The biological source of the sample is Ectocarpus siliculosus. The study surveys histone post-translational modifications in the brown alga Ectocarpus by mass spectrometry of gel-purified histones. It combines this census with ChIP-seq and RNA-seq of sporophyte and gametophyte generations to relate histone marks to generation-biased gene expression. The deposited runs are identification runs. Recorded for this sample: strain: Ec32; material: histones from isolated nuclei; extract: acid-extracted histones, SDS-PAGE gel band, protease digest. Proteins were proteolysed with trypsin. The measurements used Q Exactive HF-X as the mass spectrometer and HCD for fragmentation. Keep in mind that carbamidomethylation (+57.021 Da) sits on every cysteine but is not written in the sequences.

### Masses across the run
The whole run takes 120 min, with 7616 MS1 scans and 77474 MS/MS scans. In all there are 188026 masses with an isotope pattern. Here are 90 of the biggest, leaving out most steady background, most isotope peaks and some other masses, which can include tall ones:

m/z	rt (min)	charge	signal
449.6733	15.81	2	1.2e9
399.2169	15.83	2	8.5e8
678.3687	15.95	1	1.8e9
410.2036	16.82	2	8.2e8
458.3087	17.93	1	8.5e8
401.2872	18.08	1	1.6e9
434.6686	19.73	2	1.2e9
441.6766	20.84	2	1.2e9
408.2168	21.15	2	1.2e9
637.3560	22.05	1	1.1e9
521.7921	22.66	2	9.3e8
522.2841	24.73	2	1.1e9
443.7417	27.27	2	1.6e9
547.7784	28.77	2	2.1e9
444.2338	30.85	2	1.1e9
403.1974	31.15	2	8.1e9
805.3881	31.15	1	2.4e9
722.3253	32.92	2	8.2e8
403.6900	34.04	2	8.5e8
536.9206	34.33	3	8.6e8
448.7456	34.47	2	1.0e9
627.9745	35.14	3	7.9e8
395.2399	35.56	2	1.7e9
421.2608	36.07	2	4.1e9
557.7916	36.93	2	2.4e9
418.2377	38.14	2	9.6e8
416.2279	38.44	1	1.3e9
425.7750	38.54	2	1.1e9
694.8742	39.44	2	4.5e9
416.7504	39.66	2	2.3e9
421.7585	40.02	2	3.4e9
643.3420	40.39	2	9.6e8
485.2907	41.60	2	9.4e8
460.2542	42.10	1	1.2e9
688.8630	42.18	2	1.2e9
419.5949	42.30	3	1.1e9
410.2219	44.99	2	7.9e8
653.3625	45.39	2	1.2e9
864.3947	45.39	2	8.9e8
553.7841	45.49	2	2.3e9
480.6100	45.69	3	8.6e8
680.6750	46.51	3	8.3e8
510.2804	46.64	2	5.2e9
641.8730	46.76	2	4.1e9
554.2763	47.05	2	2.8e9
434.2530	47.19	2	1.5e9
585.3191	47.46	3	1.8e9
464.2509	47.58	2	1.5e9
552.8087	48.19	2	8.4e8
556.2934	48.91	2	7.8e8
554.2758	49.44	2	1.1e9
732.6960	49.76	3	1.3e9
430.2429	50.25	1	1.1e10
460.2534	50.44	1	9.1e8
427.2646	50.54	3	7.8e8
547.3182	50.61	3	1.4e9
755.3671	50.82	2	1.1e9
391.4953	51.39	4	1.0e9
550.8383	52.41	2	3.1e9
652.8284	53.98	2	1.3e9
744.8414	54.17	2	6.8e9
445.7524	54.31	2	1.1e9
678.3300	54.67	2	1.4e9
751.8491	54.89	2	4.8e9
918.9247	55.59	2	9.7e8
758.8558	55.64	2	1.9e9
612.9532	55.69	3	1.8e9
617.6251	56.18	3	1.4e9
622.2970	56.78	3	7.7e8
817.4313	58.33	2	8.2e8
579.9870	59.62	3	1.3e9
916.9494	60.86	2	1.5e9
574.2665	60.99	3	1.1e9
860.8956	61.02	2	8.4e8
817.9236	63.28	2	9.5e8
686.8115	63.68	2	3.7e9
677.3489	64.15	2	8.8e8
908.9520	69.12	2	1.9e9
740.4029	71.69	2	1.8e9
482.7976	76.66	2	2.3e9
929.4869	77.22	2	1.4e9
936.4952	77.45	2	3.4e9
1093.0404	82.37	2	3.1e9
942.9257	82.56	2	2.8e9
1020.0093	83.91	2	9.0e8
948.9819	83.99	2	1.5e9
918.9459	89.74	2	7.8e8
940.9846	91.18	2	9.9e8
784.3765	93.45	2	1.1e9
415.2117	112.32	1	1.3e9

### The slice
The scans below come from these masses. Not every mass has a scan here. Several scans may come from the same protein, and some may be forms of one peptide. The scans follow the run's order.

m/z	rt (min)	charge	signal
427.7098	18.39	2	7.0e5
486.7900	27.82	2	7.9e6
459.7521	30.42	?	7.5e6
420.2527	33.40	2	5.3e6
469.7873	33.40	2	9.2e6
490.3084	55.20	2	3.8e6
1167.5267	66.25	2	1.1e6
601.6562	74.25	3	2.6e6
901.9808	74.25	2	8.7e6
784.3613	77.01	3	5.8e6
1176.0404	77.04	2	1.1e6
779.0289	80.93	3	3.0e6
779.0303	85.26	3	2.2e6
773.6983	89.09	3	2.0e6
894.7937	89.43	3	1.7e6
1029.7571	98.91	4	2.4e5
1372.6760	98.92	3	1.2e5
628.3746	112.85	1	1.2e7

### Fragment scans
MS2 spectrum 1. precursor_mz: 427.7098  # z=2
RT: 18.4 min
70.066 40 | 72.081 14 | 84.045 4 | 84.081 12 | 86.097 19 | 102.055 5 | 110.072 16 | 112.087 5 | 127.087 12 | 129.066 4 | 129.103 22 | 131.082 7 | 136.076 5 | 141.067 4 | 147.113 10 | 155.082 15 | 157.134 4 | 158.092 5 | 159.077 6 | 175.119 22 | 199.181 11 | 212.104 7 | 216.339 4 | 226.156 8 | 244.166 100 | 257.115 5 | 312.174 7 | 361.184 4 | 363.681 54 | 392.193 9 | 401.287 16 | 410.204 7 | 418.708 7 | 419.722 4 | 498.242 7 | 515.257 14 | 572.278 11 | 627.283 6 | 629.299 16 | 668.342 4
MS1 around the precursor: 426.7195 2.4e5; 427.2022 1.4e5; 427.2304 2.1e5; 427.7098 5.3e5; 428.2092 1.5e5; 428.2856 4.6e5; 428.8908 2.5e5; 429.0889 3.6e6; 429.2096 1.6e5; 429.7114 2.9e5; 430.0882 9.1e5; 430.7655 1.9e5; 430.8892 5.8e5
Best candidate: AGPGGPGGER (near certain)
Protein: Heat shock protein 40 (Hsp, D7FQK4)
Annotated peaks: immonium P = 70.07, immonium E-18 = 84.05, immonium E = 102.06, immonium R-17 = 112.09, b2 = 129.07, y1-17 = 158.09, y1 = 175.12, int. GPG = 212.10, y3 = 361.18, y8^2+ = 363.68, y9^2+ = 392.19, precursor-18^2+ = 418.71, y5 = 515.26, y6 = 572.28, y7 = 629.30

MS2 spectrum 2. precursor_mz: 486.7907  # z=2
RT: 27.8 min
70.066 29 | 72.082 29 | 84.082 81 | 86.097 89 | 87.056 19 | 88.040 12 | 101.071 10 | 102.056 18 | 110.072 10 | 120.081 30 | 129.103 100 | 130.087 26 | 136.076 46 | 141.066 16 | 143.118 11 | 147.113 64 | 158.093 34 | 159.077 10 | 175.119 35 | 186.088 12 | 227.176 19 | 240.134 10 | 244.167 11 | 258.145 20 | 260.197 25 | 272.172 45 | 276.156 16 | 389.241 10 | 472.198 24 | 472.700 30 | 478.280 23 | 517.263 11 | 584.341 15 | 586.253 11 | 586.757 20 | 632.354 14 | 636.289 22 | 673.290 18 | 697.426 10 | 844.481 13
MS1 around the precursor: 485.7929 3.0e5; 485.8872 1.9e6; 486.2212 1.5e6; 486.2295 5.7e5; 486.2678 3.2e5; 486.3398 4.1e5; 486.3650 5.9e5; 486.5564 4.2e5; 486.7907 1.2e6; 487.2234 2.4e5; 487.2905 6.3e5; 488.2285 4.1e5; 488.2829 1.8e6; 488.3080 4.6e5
Best candidate: KGADLVIEK (very likely)
Protein: Heat shock protein 40 (Hsp, D7FQK4)
Annotated peaks: immonium V = 72.08, immonium K-17 = 84.08, immonium L/I = 86.10, immonium D = 88.04, immonium E = 102.06, y1-18 = 129.10, y1-17 = 130.09, y1 = 147.11, b3-17 = 240.13, y2-18 = 258.15, y2 = 276.16, y3 = 389.24, precursor-17^2+ = 478.28, b6 = 584.34, b7 = 697.43, y8 = 844.48

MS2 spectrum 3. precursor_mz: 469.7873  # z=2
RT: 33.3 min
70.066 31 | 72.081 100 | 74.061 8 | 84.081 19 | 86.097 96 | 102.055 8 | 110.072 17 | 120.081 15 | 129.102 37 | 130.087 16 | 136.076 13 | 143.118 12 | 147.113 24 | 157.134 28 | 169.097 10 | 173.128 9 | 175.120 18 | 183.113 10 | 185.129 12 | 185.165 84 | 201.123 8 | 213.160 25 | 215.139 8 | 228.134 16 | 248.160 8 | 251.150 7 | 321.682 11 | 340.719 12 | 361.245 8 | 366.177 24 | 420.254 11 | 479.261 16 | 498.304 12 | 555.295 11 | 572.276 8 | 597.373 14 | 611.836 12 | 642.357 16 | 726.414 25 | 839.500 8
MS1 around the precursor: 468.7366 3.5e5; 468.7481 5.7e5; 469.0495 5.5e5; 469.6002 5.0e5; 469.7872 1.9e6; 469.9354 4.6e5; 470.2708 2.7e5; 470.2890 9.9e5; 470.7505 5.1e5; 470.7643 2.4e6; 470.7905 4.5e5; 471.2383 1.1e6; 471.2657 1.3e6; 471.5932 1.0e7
Best candidate: VLEVHITK (near certain)
Protein: Heat shock protein 40 (Hsp, D7FQK4)
Annotated peaks: immonium V = 72.08, immonium T = 74.06, immonium K-17 = 84.08, immonium L/I = 86.10, immonium E = 102.06, immonium H = 110.07, y1-18 = 129.10, y1-17 = 130.09, y1 = 147.11, a2 = 185.17, b2 = 213.16, int. IT = 215.14, y2 = 248.16, int. HI = 251.15, y3 = 361.25, int. EVH = 366.18, y7^2+ = 420.25, int. LEVH = 479.26, y4 = 498.30, y5 = 597.37, y6 = 726.41, y7 = 839.50

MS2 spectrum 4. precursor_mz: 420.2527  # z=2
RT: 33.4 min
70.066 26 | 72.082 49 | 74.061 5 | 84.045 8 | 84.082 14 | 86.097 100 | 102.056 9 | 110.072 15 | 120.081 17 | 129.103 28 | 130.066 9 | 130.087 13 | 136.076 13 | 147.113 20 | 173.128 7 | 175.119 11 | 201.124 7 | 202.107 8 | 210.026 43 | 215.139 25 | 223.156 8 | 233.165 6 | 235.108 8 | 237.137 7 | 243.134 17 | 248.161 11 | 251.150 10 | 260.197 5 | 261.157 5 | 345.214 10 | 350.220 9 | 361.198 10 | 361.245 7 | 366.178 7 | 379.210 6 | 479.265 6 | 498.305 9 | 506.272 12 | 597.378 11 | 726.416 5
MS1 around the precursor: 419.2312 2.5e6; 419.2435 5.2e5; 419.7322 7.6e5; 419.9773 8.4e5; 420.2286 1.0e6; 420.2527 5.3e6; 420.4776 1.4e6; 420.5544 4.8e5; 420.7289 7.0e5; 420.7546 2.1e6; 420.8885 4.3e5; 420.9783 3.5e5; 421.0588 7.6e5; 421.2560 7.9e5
Relative to scan 3, this peptide measures about 99.07 Da lighter. The two peak together, so the shorter may have broken off the longer in the ion source. Shared peaks include that scan's y1, y2, y3, y4, y5 and y6.
Best candidate: LEVHITK (near certain)
Protein: Heat shock protein 40 (Hsp, D7FQK4)
Annotated peaks: immonium V = 72.08, immonium T = 74.06, immonium E-18 = 84.05, immonium K-17 = 84.08, immonium L/I = 86.10, immonium E = 102.06, immonium H = 110.07, y1-18 = 129.10, y1-17 = 130.09, y1 = 147.11, a2 = 215.14, int. HI-28 = 223.16, int. VH = 237.14, b2 = 243.13, y2 = 248.16, int. HI = 251.15, int. VHI = 350.22, y3 = 361.25, int. EVH = 366.18, b4 = 479.27, y4 = 498.31, y5 = 597.38, y6 = 726.42

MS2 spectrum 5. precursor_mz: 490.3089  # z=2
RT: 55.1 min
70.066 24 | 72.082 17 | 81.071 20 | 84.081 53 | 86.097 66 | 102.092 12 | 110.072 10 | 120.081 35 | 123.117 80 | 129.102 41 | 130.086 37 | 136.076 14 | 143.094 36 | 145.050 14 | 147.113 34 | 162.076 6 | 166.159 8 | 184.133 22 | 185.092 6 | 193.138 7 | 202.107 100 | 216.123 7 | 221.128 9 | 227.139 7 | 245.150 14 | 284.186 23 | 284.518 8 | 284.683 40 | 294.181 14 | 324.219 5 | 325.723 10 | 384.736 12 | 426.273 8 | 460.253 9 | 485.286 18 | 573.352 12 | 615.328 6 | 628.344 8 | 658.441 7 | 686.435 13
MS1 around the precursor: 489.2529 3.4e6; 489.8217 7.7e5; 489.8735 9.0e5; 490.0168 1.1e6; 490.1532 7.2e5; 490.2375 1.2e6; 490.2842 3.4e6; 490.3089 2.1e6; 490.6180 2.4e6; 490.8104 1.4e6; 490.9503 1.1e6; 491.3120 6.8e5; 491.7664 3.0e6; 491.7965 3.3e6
Best candidate: GRLFVIFK (toss-up)
Protein: Heat shock protein 40 (Hsp, D7FQK4), if the peptide is right
Annotated peaks: immonium V = 72.08, immonium K-17 = 84.08, immonium L/I = 86.10, immonium F = 120.08, y1-18 = 129.10, y1-17 = 130.09, y1 = 147.11, y2 = 294.18, b5 = 573.35, a6 = 658.44, b6 = 686.44

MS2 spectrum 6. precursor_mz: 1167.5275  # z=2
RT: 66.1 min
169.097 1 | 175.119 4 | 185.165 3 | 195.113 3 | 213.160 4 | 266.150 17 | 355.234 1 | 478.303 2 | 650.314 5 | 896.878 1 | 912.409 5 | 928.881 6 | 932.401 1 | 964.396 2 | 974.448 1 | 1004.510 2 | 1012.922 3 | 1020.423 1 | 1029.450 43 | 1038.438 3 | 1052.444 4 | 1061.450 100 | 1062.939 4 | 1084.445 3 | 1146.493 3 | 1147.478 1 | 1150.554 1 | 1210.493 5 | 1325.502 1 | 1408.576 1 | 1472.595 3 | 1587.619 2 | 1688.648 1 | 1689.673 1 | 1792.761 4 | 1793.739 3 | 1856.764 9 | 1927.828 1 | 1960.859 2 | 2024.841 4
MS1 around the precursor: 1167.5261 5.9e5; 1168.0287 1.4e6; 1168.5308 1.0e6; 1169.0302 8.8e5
Best candidate: VLPPAPATDFDGDEEESM[+15.9949]LER (near certain)
Protein: Heat shock protein 40 (Hsp, D7FQK4)
Annotated peaks: int. PA = 169.10, y1 = 175.12, a2 = 185.17, int. PP = 195.11, b2 = 213.16, int. PPA = 266.15, b5 = 478.30, y16-64^2+ = 896.88, y16^2+ = 928.88, y17-64^2+ = 932.40, y17^2+ = 964.40, y8-64 = 974.45, y18^2+ = 1012.92, y8-18 = 1020.42, y19-64^2+ = 1029.45, y8 = 1038.44, y19-18^2+ = 1052.44, y19^2+ = 1061.45, y10-64 = 1146.49, y10 = 1210.49, y11 = 1325.50, y12 = 1472.60, y13 = 1587.62, y14 = 1688.65, y16-64 = 1792.76, y16 = 1856.76, y18 = 2024.84

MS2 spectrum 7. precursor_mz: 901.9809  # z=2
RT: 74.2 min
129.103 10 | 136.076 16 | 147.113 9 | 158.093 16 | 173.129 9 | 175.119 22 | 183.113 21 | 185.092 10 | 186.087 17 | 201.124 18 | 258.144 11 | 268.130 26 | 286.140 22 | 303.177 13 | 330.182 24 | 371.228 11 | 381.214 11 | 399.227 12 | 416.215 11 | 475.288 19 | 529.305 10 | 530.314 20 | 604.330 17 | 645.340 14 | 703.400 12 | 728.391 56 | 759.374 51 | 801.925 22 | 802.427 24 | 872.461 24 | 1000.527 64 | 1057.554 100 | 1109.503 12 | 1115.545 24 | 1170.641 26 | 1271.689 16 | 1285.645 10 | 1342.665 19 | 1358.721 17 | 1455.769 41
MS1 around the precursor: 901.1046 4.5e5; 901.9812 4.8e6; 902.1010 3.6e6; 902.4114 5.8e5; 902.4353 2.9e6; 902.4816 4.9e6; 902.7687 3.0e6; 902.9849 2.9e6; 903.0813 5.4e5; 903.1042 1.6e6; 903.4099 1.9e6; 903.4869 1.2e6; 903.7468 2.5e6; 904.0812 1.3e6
Best candidate: VTFPSTLGPEAVESLQK (near certain)
Protein: Heat shock protein 40 (Hsp, D7FQK4)
Annotated peaks: y1-18 = 129.10, y1 = 147.11, a2 = 173.13, b2-18 = 183.11, int. PS = 185.09, b2 = 201.12, y2-17 = 258.14, int. PST-18 = 268.13, int. PST = 286.14, b3-18 = 330.18, y3-17 = 371.23, int. PSTL = 399.23, y4 = 475.29, y5 = 604.33, y6 = 703.40, y14^2+ = 728.39, y15^2+ = 801.93, y15^2+ iso1 = 802.43, y9 = 1000.53, y10 = 1057.55, y11 = 1170.64, y12 = 1271.69, y13 = 1358.72, y14 = 1455.77
Looks chimeric with: NASDGISLVQTM[+15.9949]EGGLDQINDNLQR (3+, m/z 902.10): y1 = 175.12, b2 = 186.09, y2 = 303.18, y6 = 759.37, y7 = 872.46, y9 = 1115.55, y11 = 1285.65

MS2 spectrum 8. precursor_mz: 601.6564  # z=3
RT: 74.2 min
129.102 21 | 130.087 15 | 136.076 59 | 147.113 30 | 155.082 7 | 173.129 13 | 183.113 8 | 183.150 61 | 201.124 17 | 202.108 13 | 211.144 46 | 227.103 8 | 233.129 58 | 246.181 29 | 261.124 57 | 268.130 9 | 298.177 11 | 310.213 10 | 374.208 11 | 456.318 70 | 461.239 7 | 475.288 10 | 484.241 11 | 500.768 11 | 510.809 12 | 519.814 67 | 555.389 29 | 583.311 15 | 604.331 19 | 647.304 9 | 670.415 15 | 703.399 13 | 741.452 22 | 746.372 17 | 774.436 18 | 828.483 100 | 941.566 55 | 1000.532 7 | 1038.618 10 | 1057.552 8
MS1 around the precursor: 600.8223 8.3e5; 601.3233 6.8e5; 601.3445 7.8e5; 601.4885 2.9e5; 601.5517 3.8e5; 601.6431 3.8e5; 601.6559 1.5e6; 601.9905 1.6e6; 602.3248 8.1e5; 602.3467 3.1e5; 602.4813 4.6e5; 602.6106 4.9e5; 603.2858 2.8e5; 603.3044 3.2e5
Same neutral mass as scan 7, at another charge and at about the same time. Shared peaks include that scan's b2, y1, y4, y5, y6, y9 and y10.
Best candidate: VTFPSTLGPEAVESLQK (near certain)
Protein: Heat shock protein 40 (Hsp, D7FQK4)
Annotated peaks: y1-18 = 129.10, y1-17 = 130.09, y1 = 147.11, a2 = 173.13, b2-18 = 183.11, b2 = 201.12, y4 = 475.29, y9^2+ = 500.77, y5 = 604.33, y6 = 703.40, y7 = 774.44, y9 = 1000.53, y10 = 1057.55

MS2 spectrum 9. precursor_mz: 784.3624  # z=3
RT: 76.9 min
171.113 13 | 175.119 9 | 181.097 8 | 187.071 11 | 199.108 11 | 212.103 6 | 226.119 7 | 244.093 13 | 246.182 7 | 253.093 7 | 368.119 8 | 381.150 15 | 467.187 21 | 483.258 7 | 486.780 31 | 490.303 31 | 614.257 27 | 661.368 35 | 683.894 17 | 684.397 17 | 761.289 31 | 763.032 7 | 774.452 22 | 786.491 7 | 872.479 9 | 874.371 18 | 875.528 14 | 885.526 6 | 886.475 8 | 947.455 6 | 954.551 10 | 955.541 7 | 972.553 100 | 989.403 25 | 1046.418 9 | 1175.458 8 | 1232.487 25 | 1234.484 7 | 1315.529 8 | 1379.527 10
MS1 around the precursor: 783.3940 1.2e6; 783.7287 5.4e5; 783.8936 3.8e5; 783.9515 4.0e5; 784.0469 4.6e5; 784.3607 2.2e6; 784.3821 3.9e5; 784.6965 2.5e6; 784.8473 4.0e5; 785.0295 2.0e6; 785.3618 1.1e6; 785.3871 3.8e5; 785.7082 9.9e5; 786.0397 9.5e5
Best candidate: HDDVFM[+15.9949]LDGEGM[+15.9949]PTIGNPFVK (near certain)
Protein: Heat shock protein 40 (Hsp, D7FQK4)
Annotated peaks: int. IG = 171.11, int. PT-18 = 181.10, int. GE = 187.07, int. PT = 199.11, int. NP = 212.10, int. GEG = 244.09, y2 = 246.18, b2 = 253.09, b3 = 368.12, b6^2+ = 381.15, b4 = 467.19, int. PTIGN = 483.26, y9^2+ = 486.78, y4 = 490.30, b5 = 614.26, y6 = 661.37, b6 = 761.29, precursor-64^3+ = 763.03, y7 = 774.45, b7 = 874.37, y9-18 = 954.55, y9 = 972.55, b8 = 989.40, b9 = 1046.42, b10 = 1175.46, b11 = 1232.49, b12-64 = 1315.53, b12 = 1379.53

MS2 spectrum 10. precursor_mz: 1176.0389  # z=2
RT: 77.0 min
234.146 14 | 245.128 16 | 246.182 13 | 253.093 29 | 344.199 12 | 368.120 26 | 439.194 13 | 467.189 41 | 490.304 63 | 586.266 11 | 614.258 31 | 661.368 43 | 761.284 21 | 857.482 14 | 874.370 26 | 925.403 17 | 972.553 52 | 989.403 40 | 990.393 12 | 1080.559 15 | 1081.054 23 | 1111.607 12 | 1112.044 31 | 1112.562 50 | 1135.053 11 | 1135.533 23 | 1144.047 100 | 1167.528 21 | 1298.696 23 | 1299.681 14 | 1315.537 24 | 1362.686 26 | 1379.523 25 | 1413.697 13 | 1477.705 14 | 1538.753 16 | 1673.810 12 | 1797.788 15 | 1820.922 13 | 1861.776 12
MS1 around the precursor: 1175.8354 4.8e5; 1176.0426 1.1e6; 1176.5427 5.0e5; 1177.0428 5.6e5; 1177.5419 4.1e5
Same neutral mass as scan 9, in a different charge state and at about the same time. The peaks in common include scan 9's b5, b7, b8, b12, y2, y4, y6 and y9.
Best candidate: HDDVFM[+15.9949]LDGEGM[+15.9949]PTIGNPFVK (near certain)
Protein: Heat shock protein 40 (Hsp, D7FQK4)
Annotated peaks: int. PF = 245.13, y2 = 246.18, b2 = 253.09, int. PFV = 344.20, b3 = 368.12, a4 = 439.19, b4 = 467.19, y4 = 490.30, a5 = 586.27, b5 = 614.26, y6 = 661.37, y8-18 = 857.48, b7 = 874.37, b8-64 = 925.40, y9 = 972.55, b8 = 989.40, precursor-64^2+ = 1144.05, precursor-17^2+ = 1167.53, b12-64 = 1315.54, y13 = 1362.69, b12 = 1379.52, y14-64 = 1413.70, y14 = 1477.71, b17-64 = 1797.79, b17 = 1861.78

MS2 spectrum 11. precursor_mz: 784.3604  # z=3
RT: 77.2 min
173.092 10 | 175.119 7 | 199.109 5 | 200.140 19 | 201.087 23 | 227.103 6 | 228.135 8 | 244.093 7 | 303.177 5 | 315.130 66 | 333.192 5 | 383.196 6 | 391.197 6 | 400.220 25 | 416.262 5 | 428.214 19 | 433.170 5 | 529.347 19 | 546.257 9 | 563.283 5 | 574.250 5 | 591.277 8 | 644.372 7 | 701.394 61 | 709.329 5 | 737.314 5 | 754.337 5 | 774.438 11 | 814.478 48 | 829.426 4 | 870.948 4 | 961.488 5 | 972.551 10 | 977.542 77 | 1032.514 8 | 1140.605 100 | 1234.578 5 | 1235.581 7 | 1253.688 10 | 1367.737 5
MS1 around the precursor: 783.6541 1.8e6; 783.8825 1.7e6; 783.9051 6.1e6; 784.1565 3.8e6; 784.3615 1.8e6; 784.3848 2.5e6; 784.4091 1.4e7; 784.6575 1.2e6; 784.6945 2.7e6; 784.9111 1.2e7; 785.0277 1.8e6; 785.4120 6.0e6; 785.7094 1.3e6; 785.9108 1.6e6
Best candidate: HDDVFM[+15.9949]LDGEGM[+15.9949]PTIGNPFVK (toss-up)
Protein: Heat shock protein 40 (Hsp, D7FQK4), if the peptide is right
Annotated peaks: y7 = 774.44, y9 = 972.55
Looks chimeric with: AENIYYIGDLIQR (2+, m/z 784.41): y1 = 175.12, b2 = 201.09, y2 = 303.18, b3 = 315.13, y3 = 416.26, b4 = 428.21, y4 = 529.35, b5 = 591.28, y5 = 644.37, y6 = 701.39, b6 = 754.34, y7 = 814.48, y8 = 977.54, y9 = 1140.61, y10 = 1253.69, y11 = 1367.74

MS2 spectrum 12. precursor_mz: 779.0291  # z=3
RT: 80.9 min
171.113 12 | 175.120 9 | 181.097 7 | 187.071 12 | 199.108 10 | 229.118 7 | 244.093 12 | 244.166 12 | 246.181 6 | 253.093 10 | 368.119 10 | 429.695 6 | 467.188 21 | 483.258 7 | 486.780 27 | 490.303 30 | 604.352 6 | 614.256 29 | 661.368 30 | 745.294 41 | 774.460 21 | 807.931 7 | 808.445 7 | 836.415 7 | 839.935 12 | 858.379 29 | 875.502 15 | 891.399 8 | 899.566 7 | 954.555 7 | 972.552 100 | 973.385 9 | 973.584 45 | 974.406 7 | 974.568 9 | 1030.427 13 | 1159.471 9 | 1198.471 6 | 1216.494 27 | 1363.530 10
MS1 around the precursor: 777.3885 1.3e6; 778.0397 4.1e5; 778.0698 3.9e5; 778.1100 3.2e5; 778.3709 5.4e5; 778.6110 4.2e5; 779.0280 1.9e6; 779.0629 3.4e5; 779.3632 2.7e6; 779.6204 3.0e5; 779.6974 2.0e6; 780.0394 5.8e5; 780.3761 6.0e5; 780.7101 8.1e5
Compared with scan 10, the neutral mass is about 16.00 Da lighter. Shared peaks include that scan's b2, b3, b4, b5, y2, y4, y6 and y9. Moved by the same mass: that scan's b7 to 858.38, b12 to 1363.53.
Best candidate: HDDVFMLDGEGM[+15.9949]PTIGNPFVK (near certain)
Protein: Heat shock protein 40 (Hsp, D7FQK4)
Annotated peaks: int. IG = 171.11, int. PT-18 = 181.10, int. GE = 187.07, int. PT = 199.11, int. LD = 229.12, int. GEG = 244.09, y2 = 246.18, b2 = 253.09, b3 = 368.12, b7^2+ = 429.70, b4 = 467.19, int. PTIGN = 483.26, y9^2+ = 486.78, y4 = 490.30, b5 = 614.26, y6 = 661.37, b6 = 745.29, b7 = 858.38, y8 = 875.50, y9 = 972.55, b9 = 1030.43, b10 = 1159.47, b11 = 1216.49, b12 = 1363.53

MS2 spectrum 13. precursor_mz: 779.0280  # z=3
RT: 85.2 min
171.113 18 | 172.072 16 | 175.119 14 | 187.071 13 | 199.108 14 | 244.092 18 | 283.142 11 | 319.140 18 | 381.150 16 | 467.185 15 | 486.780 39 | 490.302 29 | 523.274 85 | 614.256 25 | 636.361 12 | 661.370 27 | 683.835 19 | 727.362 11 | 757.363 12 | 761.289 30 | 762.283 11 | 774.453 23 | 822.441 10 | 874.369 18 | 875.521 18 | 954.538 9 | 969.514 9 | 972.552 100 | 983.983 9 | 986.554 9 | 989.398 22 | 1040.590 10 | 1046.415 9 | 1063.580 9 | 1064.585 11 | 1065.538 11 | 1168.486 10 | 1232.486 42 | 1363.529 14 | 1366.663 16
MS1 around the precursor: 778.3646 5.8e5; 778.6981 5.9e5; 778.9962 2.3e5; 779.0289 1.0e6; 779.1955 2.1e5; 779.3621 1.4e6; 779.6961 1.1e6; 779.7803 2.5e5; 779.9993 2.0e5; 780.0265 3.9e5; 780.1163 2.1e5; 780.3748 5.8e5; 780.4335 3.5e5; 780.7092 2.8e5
Same precursor as scan 12, but 4 min later. A modification may sit on another residue here, which would move the fragments between the two sites. The peaks in common include that scan's b4, b5, b12, y4, y6, y9 and y9^2+.
Best candidate: HDDVFM[+15.9949]LDGEGMPTIGNPFVK (near certain)
Protein: Heat shock protein 40 (Hsp, D7FQK4)
Annotated peaks: int. IG = 171.11, int. GN = 172.07, int. GE = 187.07, int. PT = 199.11, int. GEG = 244.09, b6^2+ = 381.15, b4 = 467.19, y9^2+ = 486.78, y4 = 490.30, b5 = 614.26, y6 = 661.37, b6 = 761.29, y7 = 774.45, b7 = 874.37, y9-18 = 954.54, y9 = 972.55, b8 = 989.40, b9 = 1046.42, b11-64 = 1168.49, b11 = 1232.49, b12 = 1363.53

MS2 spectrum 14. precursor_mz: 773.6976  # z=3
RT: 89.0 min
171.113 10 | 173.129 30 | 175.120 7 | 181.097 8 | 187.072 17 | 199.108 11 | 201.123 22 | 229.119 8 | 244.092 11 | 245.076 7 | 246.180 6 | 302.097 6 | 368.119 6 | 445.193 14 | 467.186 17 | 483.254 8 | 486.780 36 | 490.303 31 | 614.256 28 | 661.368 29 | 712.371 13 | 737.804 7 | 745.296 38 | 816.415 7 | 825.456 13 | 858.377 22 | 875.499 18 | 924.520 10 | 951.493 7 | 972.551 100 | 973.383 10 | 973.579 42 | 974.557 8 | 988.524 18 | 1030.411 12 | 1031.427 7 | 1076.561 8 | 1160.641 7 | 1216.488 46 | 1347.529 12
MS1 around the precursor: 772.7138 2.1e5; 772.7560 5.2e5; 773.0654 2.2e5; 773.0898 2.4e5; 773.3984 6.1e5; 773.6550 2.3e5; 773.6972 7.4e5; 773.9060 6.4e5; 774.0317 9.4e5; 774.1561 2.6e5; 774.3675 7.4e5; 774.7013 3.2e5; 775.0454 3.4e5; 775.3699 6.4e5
Compared with scan 13, this peptide measures about 15.99 Da lighter. The peaks in common include that scan's b4, b5, y4, y6, y9 and y9^2+. Shifted by that mass: that scan's b6 to 745.30, b7 to 858.38, b9 to 1030.41, b11 to 1216.49, b12 to 1347.53.
Best candidate: HDDVFMLDGEGMPTIGNPFVK (near certain)
Protein: Heat shock protein 40 (Hsp, D7FQK4)
Annotated peaks: int. IG = 171.11, int. PT-18 = 181.10, int. GE = 187.07, int. PT = 199.11, int. LD-28 = 201.12, int. LD = 229.12, int. GEG = 244.09, y2 = 246.18, int. DGE = 302.10, b3 = 368.12, b4 = 467.19, int. PTIGN = 483.25, y9^2+ = 486.78, y4 = 490.30, b5 = 614.26, y6 = 661.37, b6 = 745.30, b7 = 858.38, y8 = 875.50, y9 = 972.55, b9 = 1030.41, b11 = 1216.49, b12 = 1347.53

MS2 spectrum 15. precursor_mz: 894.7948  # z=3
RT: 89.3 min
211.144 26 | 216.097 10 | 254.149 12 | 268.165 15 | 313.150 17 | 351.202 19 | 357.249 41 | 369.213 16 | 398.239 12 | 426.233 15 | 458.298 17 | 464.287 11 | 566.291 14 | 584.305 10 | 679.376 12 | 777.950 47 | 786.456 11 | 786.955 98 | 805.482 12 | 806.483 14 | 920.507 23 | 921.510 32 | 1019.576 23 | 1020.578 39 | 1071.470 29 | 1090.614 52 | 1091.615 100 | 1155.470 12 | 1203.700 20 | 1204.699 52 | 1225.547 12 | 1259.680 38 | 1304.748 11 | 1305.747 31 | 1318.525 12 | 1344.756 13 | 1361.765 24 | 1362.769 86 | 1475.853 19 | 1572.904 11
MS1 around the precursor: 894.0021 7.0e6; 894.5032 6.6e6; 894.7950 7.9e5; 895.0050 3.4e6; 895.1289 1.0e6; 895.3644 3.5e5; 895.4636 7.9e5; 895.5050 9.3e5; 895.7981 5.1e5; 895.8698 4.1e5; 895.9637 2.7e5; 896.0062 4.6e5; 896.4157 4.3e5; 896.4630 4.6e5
Best candidate: ITFHGEADEAPGVVPGDIIFIVEEK (toss-up)
Protein: Heat shock protein 40 (Hsp, D7FQK4), if the peptide is right
Annotated peaks: b10 = 1071.47, b12 = 1225.55, y11 = 1259.68

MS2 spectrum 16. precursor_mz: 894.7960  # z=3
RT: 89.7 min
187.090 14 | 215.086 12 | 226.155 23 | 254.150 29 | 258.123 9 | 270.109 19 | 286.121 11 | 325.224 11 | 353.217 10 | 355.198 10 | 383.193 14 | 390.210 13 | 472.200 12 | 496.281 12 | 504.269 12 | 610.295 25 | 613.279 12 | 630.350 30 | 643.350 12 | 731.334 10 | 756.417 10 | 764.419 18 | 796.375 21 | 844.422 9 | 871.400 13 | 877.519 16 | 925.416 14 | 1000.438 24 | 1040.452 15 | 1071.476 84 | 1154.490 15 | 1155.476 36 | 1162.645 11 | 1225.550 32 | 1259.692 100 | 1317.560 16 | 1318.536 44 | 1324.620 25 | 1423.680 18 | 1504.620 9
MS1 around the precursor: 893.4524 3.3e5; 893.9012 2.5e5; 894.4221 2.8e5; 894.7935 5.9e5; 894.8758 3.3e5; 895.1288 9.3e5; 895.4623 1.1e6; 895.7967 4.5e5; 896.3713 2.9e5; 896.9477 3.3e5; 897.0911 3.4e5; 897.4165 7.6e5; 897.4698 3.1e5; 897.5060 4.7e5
Best candidate: ITFHGEADEAPGVVPGDIIFIVEEK (very likely)
Protein: Heat shock protein 40 (Hsp, D7FQK4)
Annotated peaks: int. PGV = 254.15, int. PGD = 270.11, int. PGVV = 353.22, int. PGDI = 383.19, int. PGDII = 496.28, y4 = 504.27, b12^2+ = 613.28, y11^2+ = 630.35, int. PGDIIF = 643.35, y6 = 764.42, b8 = 871.40, b9 = 1000.44, b10 = 1071.48, y10 = 1162.65, b12 = 1225.55, y11 = 1259.69, b13 = 1324.62, b14 = 1423.68

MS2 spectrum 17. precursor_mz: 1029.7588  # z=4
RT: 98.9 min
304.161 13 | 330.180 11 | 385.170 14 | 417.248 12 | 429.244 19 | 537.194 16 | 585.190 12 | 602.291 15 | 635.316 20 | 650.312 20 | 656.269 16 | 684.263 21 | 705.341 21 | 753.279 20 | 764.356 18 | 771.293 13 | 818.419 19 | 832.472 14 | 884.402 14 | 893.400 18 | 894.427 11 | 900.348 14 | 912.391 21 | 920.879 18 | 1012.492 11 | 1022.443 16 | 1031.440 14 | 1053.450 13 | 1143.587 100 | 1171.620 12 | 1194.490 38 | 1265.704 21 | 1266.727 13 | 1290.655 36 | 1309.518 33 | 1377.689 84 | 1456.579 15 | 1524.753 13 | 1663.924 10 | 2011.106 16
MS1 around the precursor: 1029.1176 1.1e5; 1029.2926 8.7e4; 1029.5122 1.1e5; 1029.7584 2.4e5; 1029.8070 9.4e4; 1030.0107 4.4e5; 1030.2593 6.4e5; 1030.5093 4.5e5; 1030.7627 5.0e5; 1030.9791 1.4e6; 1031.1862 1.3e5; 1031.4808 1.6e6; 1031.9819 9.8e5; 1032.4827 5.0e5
Best candidate: VTFPSTLGPEAVESLQK[+14.0157]VLPPAPATDFDGDEEESMLER (long shot); else VTFPSTLGPEAVE[+14.0157]SLQKVLPPAPATDFDGDEEESMLER (long shot)
Protein: Heat shock protein 40 (Hsp, D7FQK4), if the peptide is right
Annotated peaks for the leading candidate: y2 = 304.16, b3-18 = 330.18, int. PATD = 385.17, y3 = 417.25, y5 = 635.32, y6 = 764.36, y7 = 893.40, y16^2+ = 920.88, y8 = 1022.44, y19^2+ = 1053.45, y10 = 1194.49, y11 = 1309.52, y12 = 1456.58, b19 = 2011.11

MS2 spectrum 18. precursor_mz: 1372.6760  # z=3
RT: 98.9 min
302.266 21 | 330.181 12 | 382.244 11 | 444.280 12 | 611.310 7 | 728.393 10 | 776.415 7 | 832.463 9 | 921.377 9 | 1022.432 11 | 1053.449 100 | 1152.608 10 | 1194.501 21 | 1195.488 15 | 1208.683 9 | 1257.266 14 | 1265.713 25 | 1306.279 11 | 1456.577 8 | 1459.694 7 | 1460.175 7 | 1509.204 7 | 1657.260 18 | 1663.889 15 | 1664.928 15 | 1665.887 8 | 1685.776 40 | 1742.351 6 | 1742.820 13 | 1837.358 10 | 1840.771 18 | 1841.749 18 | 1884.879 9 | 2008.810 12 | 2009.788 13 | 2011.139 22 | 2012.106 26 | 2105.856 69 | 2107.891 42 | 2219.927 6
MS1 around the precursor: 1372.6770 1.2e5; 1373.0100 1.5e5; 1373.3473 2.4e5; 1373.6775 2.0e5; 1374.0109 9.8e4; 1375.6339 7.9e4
Best candidate: VTFPSTLGPEAVESLQK[+14.0157]VLPPAPATDFDGDEEESMLER (long shot); else VTFPSTLGPE[+14.0157]AVESLQKVLPPAPATDFDGDEEESMLER (long shot); else VTFPSTLGPEAVE[+14.0157]SLQKVLPPAPATDFDGDEEESMLER (long shot)
Protein: Heat shock protein 40 (Hsp, D7FQK4), if the peptide is right
Annotated peaks for the leading candidate: b3-18 = 330.18, b7-18 = 728.39, y8 = 1022.43, y19^2+ = 1053.45, y10 = 1194.50, y12 = 1456.58, y30^2+ = 1657.26, y31^2+ = 1685.78, y32^2+ = 1742.35, y16 = 1840.77, y35^2+ = 1884.88, y18 = 2008.81, b19 = 2011.14, y19 = 2105.86

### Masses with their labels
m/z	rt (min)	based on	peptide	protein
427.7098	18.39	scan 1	AGPGGPGGER	Hsp
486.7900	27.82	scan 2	KGADLVIEK	Hsp
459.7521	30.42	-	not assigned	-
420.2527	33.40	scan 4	LEVHITK	Hsp
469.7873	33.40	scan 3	VLEVHITK	Hsp
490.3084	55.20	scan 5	GRLFVIFK (uncertain)	Hsp, if the peptide is right
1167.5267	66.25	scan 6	VLPPAPATDFDGDEEESM[+15.9949]LER	Hsp
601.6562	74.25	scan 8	VTFPSTLGPEAVESLQK	Hsp
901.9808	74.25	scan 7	VTFPSTLGPEAVESLQK	Hsp
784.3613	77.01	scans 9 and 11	HDDVFM[+15.9949]LDGEGM[+15.9949]PTIGNPFVK	Hsp
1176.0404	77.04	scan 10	HDDVFM[+15.9949]LDGEGM[+15.9949]PTIGNPFVK	Hsp
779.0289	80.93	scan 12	HDDVFMLDGEGM[+15.9949]PTIGNPFVK	Hsp
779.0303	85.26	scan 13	HDDVFM[+15.9949]LDGEGMPTIGNPFVK	Hsp
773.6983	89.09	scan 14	HDDVFMLDGEGMPTIGNPFVK	Hsp
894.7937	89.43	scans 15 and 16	ITFHGEADEAPGVVPGDIIFIVEEK	Hsp
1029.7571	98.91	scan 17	VTFPSTLGPEAVESLQK[+14.0157]VLPPAPATDFDGDEEESMLER (only a guess)	Hsp, if the peptide is right
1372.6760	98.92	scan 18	VTFPSTLGPEAVESLQK[+14.0157]VLPPAPATDFDGDEEESMLER (only a guess)	Hsp, if the peptide is right
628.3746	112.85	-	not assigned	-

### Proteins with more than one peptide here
- Scans 1, 2, 3, 4, 6, 7, 8, 9, 10, 12, 13, 14 and 16: 8 peptides of Heat shock protein 40 (Hsp, D7FQK4). These scans cover residues 236-243, 251-275, 283-291, 326-346, 355-392 and 415-424 of its 430 residues. Scans 5, 11, 15, 17 and 18 may belong here too.